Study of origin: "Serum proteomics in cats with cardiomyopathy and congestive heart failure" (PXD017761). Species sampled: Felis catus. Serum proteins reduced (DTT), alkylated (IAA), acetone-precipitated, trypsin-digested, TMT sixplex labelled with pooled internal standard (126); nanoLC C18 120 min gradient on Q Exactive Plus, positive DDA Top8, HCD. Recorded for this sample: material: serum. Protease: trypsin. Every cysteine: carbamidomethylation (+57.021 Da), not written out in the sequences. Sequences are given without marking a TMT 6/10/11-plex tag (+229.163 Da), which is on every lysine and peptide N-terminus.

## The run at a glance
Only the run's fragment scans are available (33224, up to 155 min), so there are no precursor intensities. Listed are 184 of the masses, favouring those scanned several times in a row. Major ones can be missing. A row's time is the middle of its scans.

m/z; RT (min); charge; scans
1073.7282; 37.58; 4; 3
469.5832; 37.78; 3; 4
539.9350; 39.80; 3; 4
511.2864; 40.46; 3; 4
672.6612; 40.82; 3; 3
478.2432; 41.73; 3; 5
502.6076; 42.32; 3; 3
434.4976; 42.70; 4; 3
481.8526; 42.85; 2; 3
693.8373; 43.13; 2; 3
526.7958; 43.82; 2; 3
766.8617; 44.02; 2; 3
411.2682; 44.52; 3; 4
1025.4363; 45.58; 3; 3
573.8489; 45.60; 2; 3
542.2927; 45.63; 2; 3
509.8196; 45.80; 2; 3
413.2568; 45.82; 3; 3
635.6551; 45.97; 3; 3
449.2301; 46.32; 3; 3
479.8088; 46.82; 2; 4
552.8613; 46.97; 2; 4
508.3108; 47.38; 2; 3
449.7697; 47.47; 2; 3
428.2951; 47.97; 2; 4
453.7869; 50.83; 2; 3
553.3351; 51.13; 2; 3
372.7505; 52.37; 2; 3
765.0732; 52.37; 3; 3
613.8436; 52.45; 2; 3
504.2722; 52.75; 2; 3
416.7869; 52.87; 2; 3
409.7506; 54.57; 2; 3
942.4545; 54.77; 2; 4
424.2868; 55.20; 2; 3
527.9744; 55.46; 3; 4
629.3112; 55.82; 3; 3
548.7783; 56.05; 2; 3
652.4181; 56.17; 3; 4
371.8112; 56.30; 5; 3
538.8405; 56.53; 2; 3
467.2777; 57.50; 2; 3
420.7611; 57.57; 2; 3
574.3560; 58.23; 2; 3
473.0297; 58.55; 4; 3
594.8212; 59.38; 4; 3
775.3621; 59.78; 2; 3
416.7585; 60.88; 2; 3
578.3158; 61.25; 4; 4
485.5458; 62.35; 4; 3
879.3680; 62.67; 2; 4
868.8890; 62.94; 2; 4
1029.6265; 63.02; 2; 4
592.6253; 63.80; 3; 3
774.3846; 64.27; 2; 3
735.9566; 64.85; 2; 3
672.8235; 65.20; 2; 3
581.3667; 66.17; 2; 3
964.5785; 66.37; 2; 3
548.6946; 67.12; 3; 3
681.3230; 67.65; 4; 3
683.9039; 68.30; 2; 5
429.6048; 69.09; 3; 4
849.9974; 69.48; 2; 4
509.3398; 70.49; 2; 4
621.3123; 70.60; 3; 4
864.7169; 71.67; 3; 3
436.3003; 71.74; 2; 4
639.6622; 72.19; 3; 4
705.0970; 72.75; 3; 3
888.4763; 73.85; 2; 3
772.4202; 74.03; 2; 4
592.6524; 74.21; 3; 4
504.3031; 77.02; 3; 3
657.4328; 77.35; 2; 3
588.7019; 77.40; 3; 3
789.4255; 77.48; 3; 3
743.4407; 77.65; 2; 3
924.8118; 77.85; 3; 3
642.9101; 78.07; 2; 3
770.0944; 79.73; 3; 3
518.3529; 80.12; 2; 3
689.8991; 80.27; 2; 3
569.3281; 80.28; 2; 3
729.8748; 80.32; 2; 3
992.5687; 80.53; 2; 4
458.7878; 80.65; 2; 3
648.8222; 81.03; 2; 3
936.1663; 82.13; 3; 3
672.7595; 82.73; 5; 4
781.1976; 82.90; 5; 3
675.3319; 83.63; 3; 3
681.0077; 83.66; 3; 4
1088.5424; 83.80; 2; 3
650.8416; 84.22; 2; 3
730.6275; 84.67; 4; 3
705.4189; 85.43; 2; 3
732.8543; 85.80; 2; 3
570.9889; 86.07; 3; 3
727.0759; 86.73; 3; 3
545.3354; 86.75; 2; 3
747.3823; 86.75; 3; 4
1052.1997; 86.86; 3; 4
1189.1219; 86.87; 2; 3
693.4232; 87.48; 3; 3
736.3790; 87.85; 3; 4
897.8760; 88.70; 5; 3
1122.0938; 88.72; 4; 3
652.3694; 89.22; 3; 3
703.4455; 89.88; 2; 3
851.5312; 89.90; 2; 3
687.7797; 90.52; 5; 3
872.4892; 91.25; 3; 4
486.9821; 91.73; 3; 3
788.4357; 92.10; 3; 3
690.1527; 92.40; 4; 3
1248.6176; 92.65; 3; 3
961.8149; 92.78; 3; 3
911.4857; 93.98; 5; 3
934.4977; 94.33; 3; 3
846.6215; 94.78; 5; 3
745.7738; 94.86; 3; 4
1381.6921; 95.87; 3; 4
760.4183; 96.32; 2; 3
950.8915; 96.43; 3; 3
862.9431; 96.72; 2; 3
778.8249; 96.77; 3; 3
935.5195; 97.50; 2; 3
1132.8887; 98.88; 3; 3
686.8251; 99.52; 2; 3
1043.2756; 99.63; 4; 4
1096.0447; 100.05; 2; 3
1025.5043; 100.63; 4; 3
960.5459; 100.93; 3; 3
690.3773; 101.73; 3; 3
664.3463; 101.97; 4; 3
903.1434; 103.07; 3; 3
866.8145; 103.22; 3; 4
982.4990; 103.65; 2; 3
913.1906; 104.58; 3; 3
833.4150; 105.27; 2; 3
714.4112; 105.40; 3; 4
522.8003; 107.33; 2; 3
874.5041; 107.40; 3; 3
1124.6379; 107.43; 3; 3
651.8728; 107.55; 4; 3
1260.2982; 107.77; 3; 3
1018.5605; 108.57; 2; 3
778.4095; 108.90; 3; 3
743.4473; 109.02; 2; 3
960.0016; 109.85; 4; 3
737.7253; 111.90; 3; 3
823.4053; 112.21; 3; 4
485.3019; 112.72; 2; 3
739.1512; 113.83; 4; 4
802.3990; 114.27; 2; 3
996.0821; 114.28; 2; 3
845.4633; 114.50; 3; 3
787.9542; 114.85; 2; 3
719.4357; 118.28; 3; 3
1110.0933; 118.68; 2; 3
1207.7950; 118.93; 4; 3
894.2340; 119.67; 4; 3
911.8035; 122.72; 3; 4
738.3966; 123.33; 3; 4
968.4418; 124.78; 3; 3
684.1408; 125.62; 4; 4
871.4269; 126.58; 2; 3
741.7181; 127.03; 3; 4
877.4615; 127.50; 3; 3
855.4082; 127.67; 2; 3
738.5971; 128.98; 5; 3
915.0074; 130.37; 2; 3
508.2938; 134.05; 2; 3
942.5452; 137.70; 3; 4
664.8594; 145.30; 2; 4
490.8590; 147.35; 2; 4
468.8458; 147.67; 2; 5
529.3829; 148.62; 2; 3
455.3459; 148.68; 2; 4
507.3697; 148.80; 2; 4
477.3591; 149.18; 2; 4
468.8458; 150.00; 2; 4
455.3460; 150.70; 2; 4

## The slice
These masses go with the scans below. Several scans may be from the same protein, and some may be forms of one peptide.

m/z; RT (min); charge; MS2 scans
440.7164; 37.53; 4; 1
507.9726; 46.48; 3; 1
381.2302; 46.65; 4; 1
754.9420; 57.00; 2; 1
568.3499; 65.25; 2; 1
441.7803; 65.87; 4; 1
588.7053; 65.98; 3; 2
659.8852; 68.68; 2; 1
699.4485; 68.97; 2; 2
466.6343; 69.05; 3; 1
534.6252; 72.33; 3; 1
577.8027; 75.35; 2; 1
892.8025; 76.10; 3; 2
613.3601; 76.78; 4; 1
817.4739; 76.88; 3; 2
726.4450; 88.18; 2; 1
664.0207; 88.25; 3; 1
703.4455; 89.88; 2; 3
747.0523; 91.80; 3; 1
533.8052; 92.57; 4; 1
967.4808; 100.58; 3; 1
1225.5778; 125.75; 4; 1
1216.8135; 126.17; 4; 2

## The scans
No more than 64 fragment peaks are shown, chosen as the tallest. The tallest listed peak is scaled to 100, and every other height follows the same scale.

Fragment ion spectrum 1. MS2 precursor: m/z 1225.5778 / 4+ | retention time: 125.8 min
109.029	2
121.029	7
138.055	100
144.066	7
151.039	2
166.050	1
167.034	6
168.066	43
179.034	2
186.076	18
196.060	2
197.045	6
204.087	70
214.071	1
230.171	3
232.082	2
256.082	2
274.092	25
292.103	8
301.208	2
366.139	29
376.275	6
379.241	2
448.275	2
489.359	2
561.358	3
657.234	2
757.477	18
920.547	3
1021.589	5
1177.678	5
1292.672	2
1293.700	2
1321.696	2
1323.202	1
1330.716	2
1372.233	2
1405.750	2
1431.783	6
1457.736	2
Fragment matches: -
What it could be: not identified

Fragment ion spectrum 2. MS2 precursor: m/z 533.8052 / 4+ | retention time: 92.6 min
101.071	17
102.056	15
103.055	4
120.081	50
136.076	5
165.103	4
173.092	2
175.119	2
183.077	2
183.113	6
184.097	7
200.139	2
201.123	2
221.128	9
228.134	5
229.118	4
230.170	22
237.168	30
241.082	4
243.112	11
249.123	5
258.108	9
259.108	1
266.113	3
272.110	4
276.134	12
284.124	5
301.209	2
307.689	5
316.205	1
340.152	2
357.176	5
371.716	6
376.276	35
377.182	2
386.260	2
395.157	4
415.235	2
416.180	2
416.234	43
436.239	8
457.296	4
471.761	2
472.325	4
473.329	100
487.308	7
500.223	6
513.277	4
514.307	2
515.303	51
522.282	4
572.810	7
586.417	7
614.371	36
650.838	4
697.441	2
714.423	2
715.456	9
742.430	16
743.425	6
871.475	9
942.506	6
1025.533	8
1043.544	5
Fragment matches: y1+ +K at 376.276, y2+ +P at 473.329, y2++ at 237.168, y3+ +L at 586.417, y4+ +E at 715.456, b1+ +A at 301.209, b2+ +D at 416.234, b3+ +V at 515.303, b4+ +V at 614.371, b5+ +Q at 742.430, b6+ +E at 871.475, b7+ +A at 942.506, y4-H2O+ at 697.441, a3+ at 487.308, internal-AT at 173.092, internal-VQ-CO at 200.139, internal-VE-CO at 201.123, internal-TF-CO at 221.128, internal-VQ at 228.134, internal-VE at 229.118, internal-TF at 249.123, internal-QE at 258.108, internal-FQ at 276.134, internal-VQE at 357.176, internal-TFQ at 377.182, imm(Q) at 101.071, imm(E) at 102.056, imm(F) at 120.081, tag ion at 230.170
What it could be:
1) ADVVQEATFQVELPK | near certain
Protein: Inter-alpha-trypsin inhibitor heavy chain 4 (ITIH4, A0ABI7XZM6)

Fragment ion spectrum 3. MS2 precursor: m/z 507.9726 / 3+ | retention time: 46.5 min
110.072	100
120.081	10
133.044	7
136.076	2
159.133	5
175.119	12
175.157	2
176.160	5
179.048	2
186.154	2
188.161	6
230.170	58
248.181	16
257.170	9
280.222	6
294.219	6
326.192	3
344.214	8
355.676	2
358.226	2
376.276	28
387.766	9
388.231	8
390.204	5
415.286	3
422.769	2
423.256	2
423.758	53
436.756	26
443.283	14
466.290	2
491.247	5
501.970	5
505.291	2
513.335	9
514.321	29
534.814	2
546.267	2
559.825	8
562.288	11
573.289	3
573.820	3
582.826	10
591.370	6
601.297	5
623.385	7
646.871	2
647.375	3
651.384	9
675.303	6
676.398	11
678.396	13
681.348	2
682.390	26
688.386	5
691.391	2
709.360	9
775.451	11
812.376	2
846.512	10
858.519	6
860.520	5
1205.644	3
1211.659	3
Fragment matches: y1+ +K at 376.276, y2+ +H at 513.335, y2++ at 257.170, y3+ +Y at 676.398, b1++ +K at 294.219, b4+ +GSD at 846.512, b4++ at 423.758, b5++ +Y at 505.291, b6++ +H at 573.820, prec-H2O+++ at 501.970, imm(H) at 110.072, imm(Y) at 136.076, tag ion at 230.170
What it could be:
1) KGSDYHK | likely
Protein: Complement factor B (CFB, A0ABI7YSR0), if the peptide is right

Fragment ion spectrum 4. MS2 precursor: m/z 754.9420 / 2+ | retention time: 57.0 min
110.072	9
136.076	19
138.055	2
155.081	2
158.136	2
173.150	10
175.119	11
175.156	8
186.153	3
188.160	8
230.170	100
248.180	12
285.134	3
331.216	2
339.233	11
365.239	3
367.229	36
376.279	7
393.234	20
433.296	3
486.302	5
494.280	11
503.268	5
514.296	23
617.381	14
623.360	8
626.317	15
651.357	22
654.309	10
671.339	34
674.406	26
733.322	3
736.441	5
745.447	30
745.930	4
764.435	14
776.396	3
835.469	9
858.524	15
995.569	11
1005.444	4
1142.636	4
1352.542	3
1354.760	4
Fragment matches: y1+ +K at 376.279, y2+ +G at 433.296, y4+ +PS at 617.381, y5+ +G at 674.406, y6+ +A at 745.447, y7+ +L at 858.524, y8+ +H at 995.569, y9+ +F at 1142.636, b1+ +H at 367.229, b2+ +F at 514.296, b3+ +H at 651.357, b4+ +L at 764.435, b5+ +A at 835.469, a1+ at 339.233, a2+ at 486.302, a3+ at 623.360, a4+ at 736.441, prec-H2O++ at 745.930, internal-GP at 155.081, internal-FH at 285.134, imm(H) at 110.072, tag ion at 230.170
What it could be:
1) HFHLAGPSGK | near certain
Protein: a variant or close relative of Inter-alpha-trypsin inhibitor heavy chain 4 (ITIH4, A0ABI7XZM6)

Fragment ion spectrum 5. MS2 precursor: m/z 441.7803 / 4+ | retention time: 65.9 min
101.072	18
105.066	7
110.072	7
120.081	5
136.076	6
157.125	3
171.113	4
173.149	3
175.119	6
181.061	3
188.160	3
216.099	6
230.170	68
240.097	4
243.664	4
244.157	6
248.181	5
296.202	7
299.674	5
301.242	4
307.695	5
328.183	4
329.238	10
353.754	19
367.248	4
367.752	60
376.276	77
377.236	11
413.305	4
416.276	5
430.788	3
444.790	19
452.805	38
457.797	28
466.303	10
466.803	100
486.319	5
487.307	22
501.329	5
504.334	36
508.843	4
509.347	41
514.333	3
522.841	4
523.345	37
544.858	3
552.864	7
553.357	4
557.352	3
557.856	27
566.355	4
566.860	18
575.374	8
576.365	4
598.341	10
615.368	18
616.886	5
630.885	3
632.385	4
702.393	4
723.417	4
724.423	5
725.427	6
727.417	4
Fragment matches: y1+ +K at 376.276, y2+ +Q at 504.334, b1+ +F at 377.236, b2++ +K at 367.752, b3++ +P at 416.276, b4++ +T at 466.803, b5++ +L at 523.345, b6++ +S at 566.860, b7++ +Q at 630.885, y2-NH3+ at 487.307, y2-NH3++ at 244.157, y3-NH3+ at 615.368, y4-NH3+ at 702.393, b4-H2O++ at 457.797, b6-H2O++ at 557.856, internal-SQ at 216.099, imm(Q) at 101.072, imm(F) at 120.081, tag ion at 230.170
What it could be:
1) FKPTLSQQK | near certain
Protein: Inter-alpha-trypsin inhibitor heavy chain 4 (ITIH4, A0ABI7XZM6)

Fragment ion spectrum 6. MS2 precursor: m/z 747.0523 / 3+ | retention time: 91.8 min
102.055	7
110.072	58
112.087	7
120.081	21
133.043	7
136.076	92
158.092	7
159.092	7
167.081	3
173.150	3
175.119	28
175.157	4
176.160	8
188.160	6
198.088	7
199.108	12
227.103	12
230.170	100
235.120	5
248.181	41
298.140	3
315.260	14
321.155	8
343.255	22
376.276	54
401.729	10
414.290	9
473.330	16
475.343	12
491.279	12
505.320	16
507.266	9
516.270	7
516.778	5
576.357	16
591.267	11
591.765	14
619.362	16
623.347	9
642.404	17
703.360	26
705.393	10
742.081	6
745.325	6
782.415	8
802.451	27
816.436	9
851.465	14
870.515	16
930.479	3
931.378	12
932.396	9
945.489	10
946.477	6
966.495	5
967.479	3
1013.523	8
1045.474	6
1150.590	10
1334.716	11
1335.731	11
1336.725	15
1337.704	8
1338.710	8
Fragment matches: y1+ +K at 376.276, y2+ +E at 505.320, y3+ +N at 619.362, y4+ +Y at 782.415, y5+ +Y at 945.489, b2+ +NF at 491.279, b4+ +PD at 703.360, b5+ +L at 816.436, b6+ +N at 930.479, b7-H2O+ at 1013.523, imm(E) at 102.055, imm(F) at 120.081, imm(Y) at 136.076, tag ion at 230.170
What it could be:
1) NFPDLNTYVYYNEK isolated at M+1 | near certain
Protein: Peptidase M14 domain-containing protein (ERLIN1, A0ABI7YMI5)

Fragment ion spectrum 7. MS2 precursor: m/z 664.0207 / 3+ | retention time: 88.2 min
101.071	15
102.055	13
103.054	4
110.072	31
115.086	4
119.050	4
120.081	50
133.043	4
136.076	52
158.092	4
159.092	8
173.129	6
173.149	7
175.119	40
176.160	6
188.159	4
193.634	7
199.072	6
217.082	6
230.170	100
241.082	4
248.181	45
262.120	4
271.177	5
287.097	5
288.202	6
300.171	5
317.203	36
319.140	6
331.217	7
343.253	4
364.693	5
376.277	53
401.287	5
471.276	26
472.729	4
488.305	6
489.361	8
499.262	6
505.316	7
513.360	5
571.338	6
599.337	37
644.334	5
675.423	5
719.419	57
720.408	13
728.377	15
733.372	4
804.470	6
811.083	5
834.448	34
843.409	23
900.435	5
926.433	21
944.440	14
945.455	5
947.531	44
Fragment matches: y1+ +R at 175.119, y2+ +I at 288.202, y3+ +I at 401.287, y6+ +GNF at 719.419, y7+ +N[Deamidated] at 834.448, y8+ +L at 947.531, b1+ +S at 317.203, b3+ +PG at 471.276, b4+ +Q at 599.337, b5+ +E at 728.377, b6+ +D at 843.409, y1-NH3+ at 158.092, y2-NH3+ at 271.177, b7-H2O+ at 926.433, a4+ at 571.338, internal-DT-H2O at 199.072, internal-DT at 217.082, internal-NF at 262.120, internal-N[Deamidated]GN at 287.097, internal-GNF at 319.140, imm(Q) at 101.071, imm(E) at 102.055, imm(F) at 120.081, tag ion at 230.170
What it could be:
1) SPGQEDTVLN[Deamidated]GNFIIR | very likely
Protein: Inter-alpha-trypsin inhibitor heavy chain 4 (ITIH4, A0ABI7XZM6)

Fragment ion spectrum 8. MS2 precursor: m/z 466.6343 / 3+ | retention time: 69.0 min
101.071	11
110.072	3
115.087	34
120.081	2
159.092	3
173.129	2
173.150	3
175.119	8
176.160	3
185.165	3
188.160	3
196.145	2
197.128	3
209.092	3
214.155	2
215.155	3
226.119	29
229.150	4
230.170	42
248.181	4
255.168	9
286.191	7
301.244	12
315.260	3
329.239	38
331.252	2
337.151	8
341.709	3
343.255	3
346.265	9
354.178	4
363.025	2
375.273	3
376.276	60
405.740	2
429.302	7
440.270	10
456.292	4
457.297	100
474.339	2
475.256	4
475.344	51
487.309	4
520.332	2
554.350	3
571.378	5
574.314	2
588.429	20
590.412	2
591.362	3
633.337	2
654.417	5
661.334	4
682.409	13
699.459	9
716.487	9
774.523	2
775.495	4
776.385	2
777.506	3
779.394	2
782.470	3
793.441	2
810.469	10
Fragment matches: y1+ +K at 376.276, y2+ +V at 475.344, y3+ +L at 588.429, y4+ +Q at 716.487, b1+ +V at 329.239, b2+ +Q at 457.297, b3+ +P at 554.350, b4+ +Q at 682.409, b5+ +Q at 810.469, y4-NH3+ at 699.459, b2-NH3+ at 440.270, b5-NH3+ at 793.441, a1+ at 301.244, a2+ at 429.302, a4+ at 654.417, a5+ at 782.470, internal-QP at 226.119, internal-QPQ at 354.178, imm(Q) at 101.071, tag ion at 230.170
What it could be:
1) VQPQQLVK | near certain
Protein: Inter-alpha-trypsin inhibitor heavy chain 4 (ITIH4, A0ABI7XZM6)

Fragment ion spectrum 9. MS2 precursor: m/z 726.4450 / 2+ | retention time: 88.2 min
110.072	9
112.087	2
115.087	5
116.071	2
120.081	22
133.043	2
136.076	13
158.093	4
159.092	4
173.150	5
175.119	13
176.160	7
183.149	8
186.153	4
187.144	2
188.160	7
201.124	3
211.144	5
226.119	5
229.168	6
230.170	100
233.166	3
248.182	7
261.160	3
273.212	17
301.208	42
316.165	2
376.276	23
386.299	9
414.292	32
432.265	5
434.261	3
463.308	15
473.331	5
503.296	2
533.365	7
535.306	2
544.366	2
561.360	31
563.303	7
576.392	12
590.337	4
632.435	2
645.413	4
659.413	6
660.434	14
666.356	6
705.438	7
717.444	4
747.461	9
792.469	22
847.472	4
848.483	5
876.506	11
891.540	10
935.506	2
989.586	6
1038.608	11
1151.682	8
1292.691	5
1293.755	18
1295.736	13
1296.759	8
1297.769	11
Fragment matches: y1+ +K at 376.276, y2+ +S at 463.308, y3+ +L at 576.392, y4+ +E at 705.438, y5+ +S at 792.469, y6+ +V at 891.540, y7+ +F at 1038.608, y8+ +L at 1151.682, b1+ +A at 301.208, b2+ +L at 414.292, b3+ +F at 561.360, b4+ +V at 660.434, b5+ +S at 747.461, b6+ +E at 876.506, b7+ +L at 989.586, a1+ at 273.212, a2+ at 386.299, a3+ at 533.365, a4+ at 632.435, prec-H2O++ at 717.444, internal-LS at 201.124, internal-LF-CO at 233.166, internal-LF at 261.160, imm(F) at 120.081, tag ion at 230.170
What it could be:
1) ALFVSELSK | near certain
Protein: Complement factor B (CFB, A0ABI7YSR0)

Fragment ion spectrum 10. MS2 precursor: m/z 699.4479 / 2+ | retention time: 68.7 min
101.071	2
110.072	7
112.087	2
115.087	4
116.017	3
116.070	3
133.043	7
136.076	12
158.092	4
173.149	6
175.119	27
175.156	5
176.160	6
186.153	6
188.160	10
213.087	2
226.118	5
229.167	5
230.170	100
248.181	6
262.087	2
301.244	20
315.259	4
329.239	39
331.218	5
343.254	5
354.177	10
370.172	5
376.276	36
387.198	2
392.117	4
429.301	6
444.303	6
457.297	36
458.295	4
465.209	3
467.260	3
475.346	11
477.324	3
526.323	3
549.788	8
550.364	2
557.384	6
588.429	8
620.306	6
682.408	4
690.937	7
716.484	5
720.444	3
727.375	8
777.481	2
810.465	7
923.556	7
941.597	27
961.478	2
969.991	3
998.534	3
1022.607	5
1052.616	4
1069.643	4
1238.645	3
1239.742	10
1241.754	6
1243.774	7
Same neutral mass as scan 8, at another charge and at about the same time. Recurring here: scan 8's b1+, b2+, b4+, b5+, y1+, y2+, y3+ and y4+.
Fragment matches: y1+ +K at 376.276, y2+ +V at 475.346, y3+ +L at 588.429, y4+ +Q at 716.484, y6+ +PQ at 941.597, y7+ +Q at 1069.643, b1+ +V at 329.239, b2+ +Q at 457.297, b4+ +PQ at 682.408, b5+ +Q at 810.465, b6+ +L at 923.556, b7+ +V at 1022.607, y7-NH3+ at 1052.616, a1+ at 301.244, a2+ at 429.301, prec-NH3++ at 690.937, internal-QPQ at 354.177, internal-PQQL at 467.260, imm(Q) at 101.071, tag ion at 230.170
What it could be:
1) VQPQQLVK | near certain
Protein: Inter-alpha-trypsin inhibitor heavy chain 4 (ITIH4, A0ABI7XZM6)

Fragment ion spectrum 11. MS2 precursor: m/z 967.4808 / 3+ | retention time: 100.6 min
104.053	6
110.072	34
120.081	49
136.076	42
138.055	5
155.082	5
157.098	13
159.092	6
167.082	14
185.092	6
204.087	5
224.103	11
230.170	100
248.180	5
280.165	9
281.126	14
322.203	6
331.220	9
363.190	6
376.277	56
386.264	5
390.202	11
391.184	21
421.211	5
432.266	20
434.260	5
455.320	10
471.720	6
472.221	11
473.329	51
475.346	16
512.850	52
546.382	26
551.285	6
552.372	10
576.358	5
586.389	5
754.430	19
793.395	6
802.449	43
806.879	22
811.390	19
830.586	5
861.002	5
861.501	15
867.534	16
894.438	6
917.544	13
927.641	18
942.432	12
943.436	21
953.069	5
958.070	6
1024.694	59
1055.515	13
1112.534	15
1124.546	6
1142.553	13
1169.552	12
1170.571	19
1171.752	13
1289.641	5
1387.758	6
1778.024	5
Fragment matches: -
What it could be: no reliable match

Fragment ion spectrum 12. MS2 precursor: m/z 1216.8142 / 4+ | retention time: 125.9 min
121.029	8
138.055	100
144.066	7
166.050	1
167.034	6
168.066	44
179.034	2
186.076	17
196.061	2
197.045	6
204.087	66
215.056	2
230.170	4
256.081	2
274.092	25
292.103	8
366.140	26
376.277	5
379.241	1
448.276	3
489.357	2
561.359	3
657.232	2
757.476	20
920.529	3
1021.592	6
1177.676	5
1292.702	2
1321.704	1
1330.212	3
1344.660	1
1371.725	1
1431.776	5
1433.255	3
Fragment matches: -
What it could be: no reliable match

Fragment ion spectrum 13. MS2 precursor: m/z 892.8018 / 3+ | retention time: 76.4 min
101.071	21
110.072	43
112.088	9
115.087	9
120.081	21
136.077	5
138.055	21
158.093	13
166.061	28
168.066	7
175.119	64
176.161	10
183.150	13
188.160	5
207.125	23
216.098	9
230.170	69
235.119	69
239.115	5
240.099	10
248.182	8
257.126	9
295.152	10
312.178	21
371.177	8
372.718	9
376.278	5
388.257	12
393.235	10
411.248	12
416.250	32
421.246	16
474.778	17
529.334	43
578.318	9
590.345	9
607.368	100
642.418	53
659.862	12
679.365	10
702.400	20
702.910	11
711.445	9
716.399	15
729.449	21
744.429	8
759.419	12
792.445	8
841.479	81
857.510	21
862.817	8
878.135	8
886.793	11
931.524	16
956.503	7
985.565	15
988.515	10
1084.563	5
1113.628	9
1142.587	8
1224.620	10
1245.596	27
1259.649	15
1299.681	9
Fragment matches: y1+ +R at 175.119, y6+ at 702.400, y7+ +G at 759.419, y9+ +TQ at 988.515, y11+ +PC at 1245.596, y20++ at 1142.587, b1+ +Y at 393.235, b3+ +GQ at 578.318, b4+ +T at 679.365, b5+ +L at 792.445, b6++ +R at 474.778, b9++ +PIC at 659.862, b10++ +L at 716.399, y1-NH3+ at 158.093, b6-NH3+ at 931.524, prec-H2O+++ at 886.793, internal-PIC at 371.177, imm(Q) at 101.071, imm(R-NH3) at 112.088, imm(Y) at 136.077, tag ion at 230.170
What it could be:
1) YGQTLRPICLPCTQGTNQALR | near certain
Protein: Complement factor B (CFB, A0ABI7YSR0)

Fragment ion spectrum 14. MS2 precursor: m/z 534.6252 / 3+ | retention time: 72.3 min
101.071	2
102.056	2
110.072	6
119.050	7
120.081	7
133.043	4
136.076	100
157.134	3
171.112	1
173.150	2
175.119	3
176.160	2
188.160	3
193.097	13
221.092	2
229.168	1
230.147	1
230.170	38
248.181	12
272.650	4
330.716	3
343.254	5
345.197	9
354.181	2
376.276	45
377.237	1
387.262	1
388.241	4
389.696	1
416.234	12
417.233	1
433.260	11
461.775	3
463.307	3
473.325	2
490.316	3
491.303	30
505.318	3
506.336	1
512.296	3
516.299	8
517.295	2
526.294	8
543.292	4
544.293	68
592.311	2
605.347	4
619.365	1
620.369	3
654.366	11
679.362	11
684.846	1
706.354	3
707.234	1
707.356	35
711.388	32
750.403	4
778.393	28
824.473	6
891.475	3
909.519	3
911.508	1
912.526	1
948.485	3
Fragment matches: y1+ +K at 376.276, y2+ +D at 491.303, y3+ +Y at 654.366, y4+ +G at 711.388, y5+ +L at 824.473, b1+ +D at 345.197, b2+ +A at 416.234, b3+ +Q at 544.293, b4+ +Y at 707.356, b5+ +A at 778.393, b6+ +L at 891.475, a2+ at 388.241, a3+ at 516.299, a4+ at 679.362, a5+ at 750.403, internal-LG at 171.112, internal-GY-CO at 193.097, internal-GY at 221.092, imm(Q) at 101.071, imm(Y) at 136.076, tag ion at 230.170
What it could be:
1) DAQYALGYDK | near certain
Protein: Complement factor B (CFB, A0ABI7YSR0)

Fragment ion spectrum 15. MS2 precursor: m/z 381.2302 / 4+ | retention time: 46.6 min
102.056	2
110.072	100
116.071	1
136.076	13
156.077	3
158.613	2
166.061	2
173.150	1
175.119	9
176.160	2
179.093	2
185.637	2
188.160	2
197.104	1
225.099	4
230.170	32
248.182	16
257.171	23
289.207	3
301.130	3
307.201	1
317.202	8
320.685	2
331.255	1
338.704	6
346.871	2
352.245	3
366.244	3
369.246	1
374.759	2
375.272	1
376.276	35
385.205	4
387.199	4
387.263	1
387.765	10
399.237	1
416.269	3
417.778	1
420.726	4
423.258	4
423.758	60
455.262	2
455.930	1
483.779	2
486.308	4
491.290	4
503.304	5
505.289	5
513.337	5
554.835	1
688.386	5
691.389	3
Fragment matches: y1+ +K at 376.276, y2+ +H at 513.337, y2++ at 257.171, y3++ +Y at 338.704, b3++ +KGS at 366.244, b4++ +D at 423.758, b5++ +Y at 505.289, internal-YH at 301.130, imm(H) at 110.072, imm(Y) at 136.076, tag ion at 230.170
What it could be:
1) KGSDYHK | very likely
Protein: Complement factor B (CFB, A0ABI7YSR0)

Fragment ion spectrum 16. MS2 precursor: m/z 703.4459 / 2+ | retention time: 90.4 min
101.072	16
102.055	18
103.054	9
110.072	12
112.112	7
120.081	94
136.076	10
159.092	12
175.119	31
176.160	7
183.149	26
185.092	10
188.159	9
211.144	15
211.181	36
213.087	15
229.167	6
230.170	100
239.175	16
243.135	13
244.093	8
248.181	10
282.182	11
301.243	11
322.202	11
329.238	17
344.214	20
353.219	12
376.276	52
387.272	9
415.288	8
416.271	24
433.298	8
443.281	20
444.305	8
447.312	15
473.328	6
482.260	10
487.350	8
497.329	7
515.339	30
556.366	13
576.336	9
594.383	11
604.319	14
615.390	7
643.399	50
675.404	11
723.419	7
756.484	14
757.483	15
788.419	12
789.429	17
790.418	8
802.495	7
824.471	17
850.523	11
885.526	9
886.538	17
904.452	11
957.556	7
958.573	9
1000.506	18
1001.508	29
Fragment matches: y1+ +K at 376.276, y5+ at 850.523, b1+ +N at 344.214, b2+ +V at 443.281, b3+ +I at 556.366, b5+ +FV at 802.495, a2+ at 415.288, imm(F) at 120.081, tag ion at 230.170
What it could be:
1) NVIFVIDK | very likely
Protein: Inter-alpha-trypsin inhibitor heavy chain 4 (ITIH4, A0ABI7XZM6)

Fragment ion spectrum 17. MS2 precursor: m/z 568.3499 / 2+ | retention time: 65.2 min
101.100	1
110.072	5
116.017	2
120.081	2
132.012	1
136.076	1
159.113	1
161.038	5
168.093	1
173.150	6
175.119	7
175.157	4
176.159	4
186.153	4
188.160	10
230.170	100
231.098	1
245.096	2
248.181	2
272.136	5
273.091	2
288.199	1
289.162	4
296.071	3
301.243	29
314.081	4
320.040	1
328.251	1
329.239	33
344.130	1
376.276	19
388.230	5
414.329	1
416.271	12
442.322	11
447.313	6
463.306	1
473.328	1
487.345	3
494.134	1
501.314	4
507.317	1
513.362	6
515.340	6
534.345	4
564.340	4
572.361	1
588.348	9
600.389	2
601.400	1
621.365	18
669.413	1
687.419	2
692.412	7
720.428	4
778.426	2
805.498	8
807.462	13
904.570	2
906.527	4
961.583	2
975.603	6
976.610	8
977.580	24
Fragment matches: y1+ +K at 376.276, y2+ +M at 507.317, y3+ +G at 564.340, y4+ +G at 621.365, y5+ +V at 720.428, y6+ +S at 807.462, b1+ +V at 329.239, b2+ +S at 416.271, b3+ +V at 515.340, b4+ +G at 572.361, a1+ at 301.243, a3+ at 487.345, tag ion at 230.170
What it could be:
1) VSVGGMK | near certain
Protein: Complement factor B (CFB, A0ABI7YSR0)
Probable co-eluting peptide: VLASSAK/2 at m/z 567.37, with b2+ at 442.322, y2+ at 447.313, b3+ at 513.362, y3+ at 534.345, b4+ at 600.389, y5+ at 692.412, y6+ at 805.498

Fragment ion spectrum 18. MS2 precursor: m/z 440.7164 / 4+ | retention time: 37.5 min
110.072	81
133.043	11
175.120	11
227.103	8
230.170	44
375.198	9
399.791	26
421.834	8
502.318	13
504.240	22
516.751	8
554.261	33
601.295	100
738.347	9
Fragment matches: -
What it could be: none found

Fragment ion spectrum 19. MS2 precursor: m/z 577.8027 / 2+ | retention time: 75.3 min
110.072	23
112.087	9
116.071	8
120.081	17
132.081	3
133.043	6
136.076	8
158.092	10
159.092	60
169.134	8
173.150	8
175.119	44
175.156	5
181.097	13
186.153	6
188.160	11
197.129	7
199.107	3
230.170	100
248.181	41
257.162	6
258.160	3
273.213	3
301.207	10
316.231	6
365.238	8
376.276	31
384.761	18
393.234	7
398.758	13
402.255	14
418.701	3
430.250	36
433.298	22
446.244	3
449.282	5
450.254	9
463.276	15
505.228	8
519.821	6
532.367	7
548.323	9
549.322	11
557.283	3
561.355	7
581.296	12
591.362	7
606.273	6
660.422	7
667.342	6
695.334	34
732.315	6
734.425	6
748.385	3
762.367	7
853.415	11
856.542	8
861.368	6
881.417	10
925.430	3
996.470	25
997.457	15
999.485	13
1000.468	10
Fragment matches: y1+ +R at 175.119, y6+ at 762.367, b1+ +Y at 393.234, b2+ +G at 450.254, b3+ +M at 581.296, b4+ +N at 695.334, b5+ +W at 881.417, y1-NH3+ at 158.092, y2-NH3+ at 257.162, y4-NH3+ at 557.283, a1+ at 365.238, a4+ at 667.342, imm(R-NH3) at 112.087, imm(Y) at 136.076, imm(W) at 159.092, tag ion at 230.170
What it could be:
1) YGMNWVR | near certain
Protein: IgH variable region (A0A291NGW4)

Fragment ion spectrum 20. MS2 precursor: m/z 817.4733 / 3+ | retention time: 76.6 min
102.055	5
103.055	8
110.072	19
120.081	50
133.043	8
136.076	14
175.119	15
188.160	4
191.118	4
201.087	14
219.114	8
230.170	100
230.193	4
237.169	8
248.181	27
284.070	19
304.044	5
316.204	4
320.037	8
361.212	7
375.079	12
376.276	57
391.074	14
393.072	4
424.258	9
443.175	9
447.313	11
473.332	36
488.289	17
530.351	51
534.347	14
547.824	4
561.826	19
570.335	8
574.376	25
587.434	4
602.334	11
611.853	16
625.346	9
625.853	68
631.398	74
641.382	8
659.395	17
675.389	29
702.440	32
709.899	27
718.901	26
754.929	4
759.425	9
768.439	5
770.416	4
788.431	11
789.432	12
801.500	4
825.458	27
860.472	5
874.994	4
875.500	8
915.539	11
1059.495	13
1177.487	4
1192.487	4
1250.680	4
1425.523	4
Fragment matches: y1+ +K at 376.276, y2+ +A at 447.313, y3+ +S at 534.347, y4+ +P at 631.398, y4++ at 316.204, y5+ +A at 702.440, y6+ +V at 801.500, y7+ +N at 915.539, b1+ +K at 587.434, b3++ +ME at 424.258, b4++ +Q at 488.289, b5++ +F at 561.826, b6+ +Q at 1250.680, b6++ at 625.853, b7++ +V at 675.389, b8++ +S at 718.901, b9++ +V at 768.439, b10++ +N at 825.458, b11++ +V at 874.994, b8-H2O++ at 709.899, b9-H2O++ at 759.425, imm(E) at 102.055, imm(F) at 120.081, tag ion at 230.170, b11++ M+1 at 875.500
What it could be:
1) KMEQFQVSVNVAPSAK | near certain
Protein: Inter-alpha-trypsin inhibitor heavy chain 4 (ITIH4, A0ABI7XZM6)

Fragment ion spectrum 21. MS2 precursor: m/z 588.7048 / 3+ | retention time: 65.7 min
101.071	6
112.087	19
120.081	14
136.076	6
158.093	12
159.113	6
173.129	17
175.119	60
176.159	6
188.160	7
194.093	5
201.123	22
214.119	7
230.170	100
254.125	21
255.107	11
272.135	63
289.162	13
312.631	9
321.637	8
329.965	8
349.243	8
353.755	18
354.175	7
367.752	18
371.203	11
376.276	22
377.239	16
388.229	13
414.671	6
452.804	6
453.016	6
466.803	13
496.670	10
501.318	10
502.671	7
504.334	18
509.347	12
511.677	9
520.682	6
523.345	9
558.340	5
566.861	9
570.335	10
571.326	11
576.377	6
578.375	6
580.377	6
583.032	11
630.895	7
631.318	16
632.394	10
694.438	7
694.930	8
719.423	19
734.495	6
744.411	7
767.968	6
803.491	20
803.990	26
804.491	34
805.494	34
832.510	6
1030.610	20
Same neutral mass as scan 5, in a different charge state and at about the same time. Shared peaks include scan 5's b1+, b2++, b4++, b5++, b6++, b7++, y1+ and y2+.
Fragment matches: y1+ +K at 376.276, y2+ +Q at 504.334, y3+ +Q at 632.394, y4+ +S at 719.423, y5+ +L at 832.510, y7+ +PT at 1030.610, y8++ +K at 694.438, b1+ +F at 377.239, b2+ +K at 734.495, b2++ at 367.752, b4++ +PT at 466.803, b5++ +L at 523.345, b6++ +S at 566.861, b7++ +Q at 630.895, a1+ at 349.243, prec-NH3+++ at 583.032, imm(Q) at 101.071, imm(F) at 120.081, tag ion at 230.170
What it could be:
1) FKPTLSQQK | near certain
Protein: Inter-alpha-trypsin inhibitor heavy chain 4 (ITIH4, A0ABI7XZM6)

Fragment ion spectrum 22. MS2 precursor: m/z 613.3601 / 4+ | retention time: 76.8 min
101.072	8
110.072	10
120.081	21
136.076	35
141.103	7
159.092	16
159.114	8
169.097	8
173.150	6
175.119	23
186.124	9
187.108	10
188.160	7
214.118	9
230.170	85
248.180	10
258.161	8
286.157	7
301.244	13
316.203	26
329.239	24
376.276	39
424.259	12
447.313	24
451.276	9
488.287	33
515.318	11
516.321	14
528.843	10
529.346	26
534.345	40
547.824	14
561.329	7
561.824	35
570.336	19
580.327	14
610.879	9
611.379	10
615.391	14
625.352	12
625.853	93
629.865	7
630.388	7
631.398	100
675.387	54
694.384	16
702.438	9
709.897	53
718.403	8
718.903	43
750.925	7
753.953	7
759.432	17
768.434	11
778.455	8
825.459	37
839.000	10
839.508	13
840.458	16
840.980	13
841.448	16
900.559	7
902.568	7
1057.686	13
The same neutral mass as scan 20, in a different charge state and at about the same time. The peaks in common include that scan's b9++, b10++, y1+, y2+, y3+, y4+, y4++ and y5+.
Fragment matches: y1+ +K at 376.276, y2+ +A at 447.313, y3+ +S at 534.345, y4+ +P at 631.398, y4++ at 316.203, y5+ +A at 702.438, b3++ +KME at 424.259, b4++ +Q at 488.287, b5++ +F at 561.824, b6++ +Q at 625.853, b7++ +V at 675.387, b8++ +S at 718.903, b9++ +V at 768.434, b10++ +N at 825.459, b8-H2O++ at 709.897, b9-H2O++ at 759.432, internal-AP-CO at 141.103, internal-VS-CO at 159.114, internal-AP at 169.097, internal-VN-CO at 186.124, internal-VS at 187.108, internal-VN at 214.118, imm(Q) at 101.072, imm(F) at 120.081, tag ion at 230.170
What it could be:
1) KMEQFQVSVNVAPSAK | near certain
Protein: Inter-alpha-trypsin inhibitor heavy chain 4 (ITIH4, A0ABI7XZM6)

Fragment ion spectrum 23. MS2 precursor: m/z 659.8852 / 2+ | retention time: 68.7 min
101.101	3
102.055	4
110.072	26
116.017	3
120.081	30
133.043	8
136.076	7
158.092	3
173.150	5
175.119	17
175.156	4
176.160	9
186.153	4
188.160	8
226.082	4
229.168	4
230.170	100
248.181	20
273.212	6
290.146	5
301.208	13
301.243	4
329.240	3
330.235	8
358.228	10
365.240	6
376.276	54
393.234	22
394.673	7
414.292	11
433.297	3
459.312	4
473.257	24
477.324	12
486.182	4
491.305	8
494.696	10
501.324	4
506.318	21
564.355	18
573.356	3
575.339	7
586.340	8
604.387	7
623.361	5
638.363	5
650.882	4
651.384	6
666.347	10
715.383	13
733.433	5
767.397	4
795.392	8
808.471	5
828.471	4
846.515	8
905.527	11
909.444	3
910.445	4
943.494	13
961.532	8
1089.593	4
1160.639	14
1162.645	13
Fragment matches: y1+ +K at 376.276, y2+ +D at 491.305, y3+ +I at 604.387, y4+ +E at 733.433, y5+ +L at 846.515, b1+ +Q at 358.228, b2+ +D at 473.257, b3+ +L at 586.340, b4+ +E at 715.383, b5+ +I at 828.471, b6+ +D at 943.494, a1+ at 330.235, prec-H2O++ at 650.882, imm(E) at 102.055, tag ion at 230.170, prec-H2O++ M+1 at 651.384
What it could be:
1) QDLEIDK | near certain
Protein: Complement factor B (CFB, A0ABI7YSR0)

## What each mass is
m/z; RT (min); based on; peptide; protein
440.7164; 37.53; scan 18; unlabelled; -
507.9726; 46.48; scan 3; KGSDYHK (uncertain); CFB, if the peptide is right
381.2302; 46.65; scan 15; KGSDYHK; CFB
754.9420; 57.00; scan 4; HFHLAGPSGK; a variant or close relative of ITIH4
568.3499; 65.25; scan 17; VSVGGMK; CFB
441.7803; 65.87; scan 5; FKPTLSQQK; ITIH4
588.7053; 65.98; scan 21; FKPTLSQQK; ITIH4
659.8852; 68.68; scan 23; QDLEIDK; CFB
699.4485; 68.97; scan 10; VQPQQLVK; ITIH4
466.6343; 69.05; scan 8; VQPQQLVK; ITIH4
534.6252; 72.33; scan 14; DAQYALGYDK; CFB
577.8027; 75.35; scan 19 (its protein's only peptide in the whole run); YGMNWVR; IgH variable region (A0A291NGW4) (rests on one peptide)
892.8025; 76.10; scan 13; YGQTLRPICLPCTQGTNQALR; CFB
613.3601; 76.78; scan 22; KMEQFQVSVNVAPSAK; ITIH4
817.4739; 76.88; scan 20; KMEQFQVSVNVAPSAK; ITIH4
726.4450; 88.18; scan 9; ALFVSELSK; CFB
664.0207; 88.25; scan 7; SPGQEDTVLN[Deamidated]GNFIIR; ITIH4
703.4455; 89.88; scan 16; NVIFVIDK; ITIH4
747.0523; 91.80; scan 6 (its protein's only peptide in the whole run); NFPDLNTYVYYNEK isolated at M+1; ERLIN1 (rests on one peptide)
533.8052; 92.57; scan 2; ADVVQEATFQVELPK; ITIH4
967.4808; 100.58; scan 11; unlabelled; -
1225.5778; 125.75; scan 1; unlabelled; -
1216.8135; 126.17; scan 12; unlabelled; -

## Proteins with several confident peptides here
- Scans 2, 4, 5, 7, 8, 10, 16, 20, 21 and 22: 7 peptides of Inter-alpha-trypsin inhibitor heavy chain 4 (ITIH4, A0ABI7XZM6) or of its close relatives.
- Scans 9, 13, 14, 15, 17 and 23: 6 peptides of Complement factor B (CFB, A0ABI7YSR0). These scans cover residues 486-492, 539-552, 588-608, 630-638 and 662-671 of its 767 residues. Scan 3 may belong here too.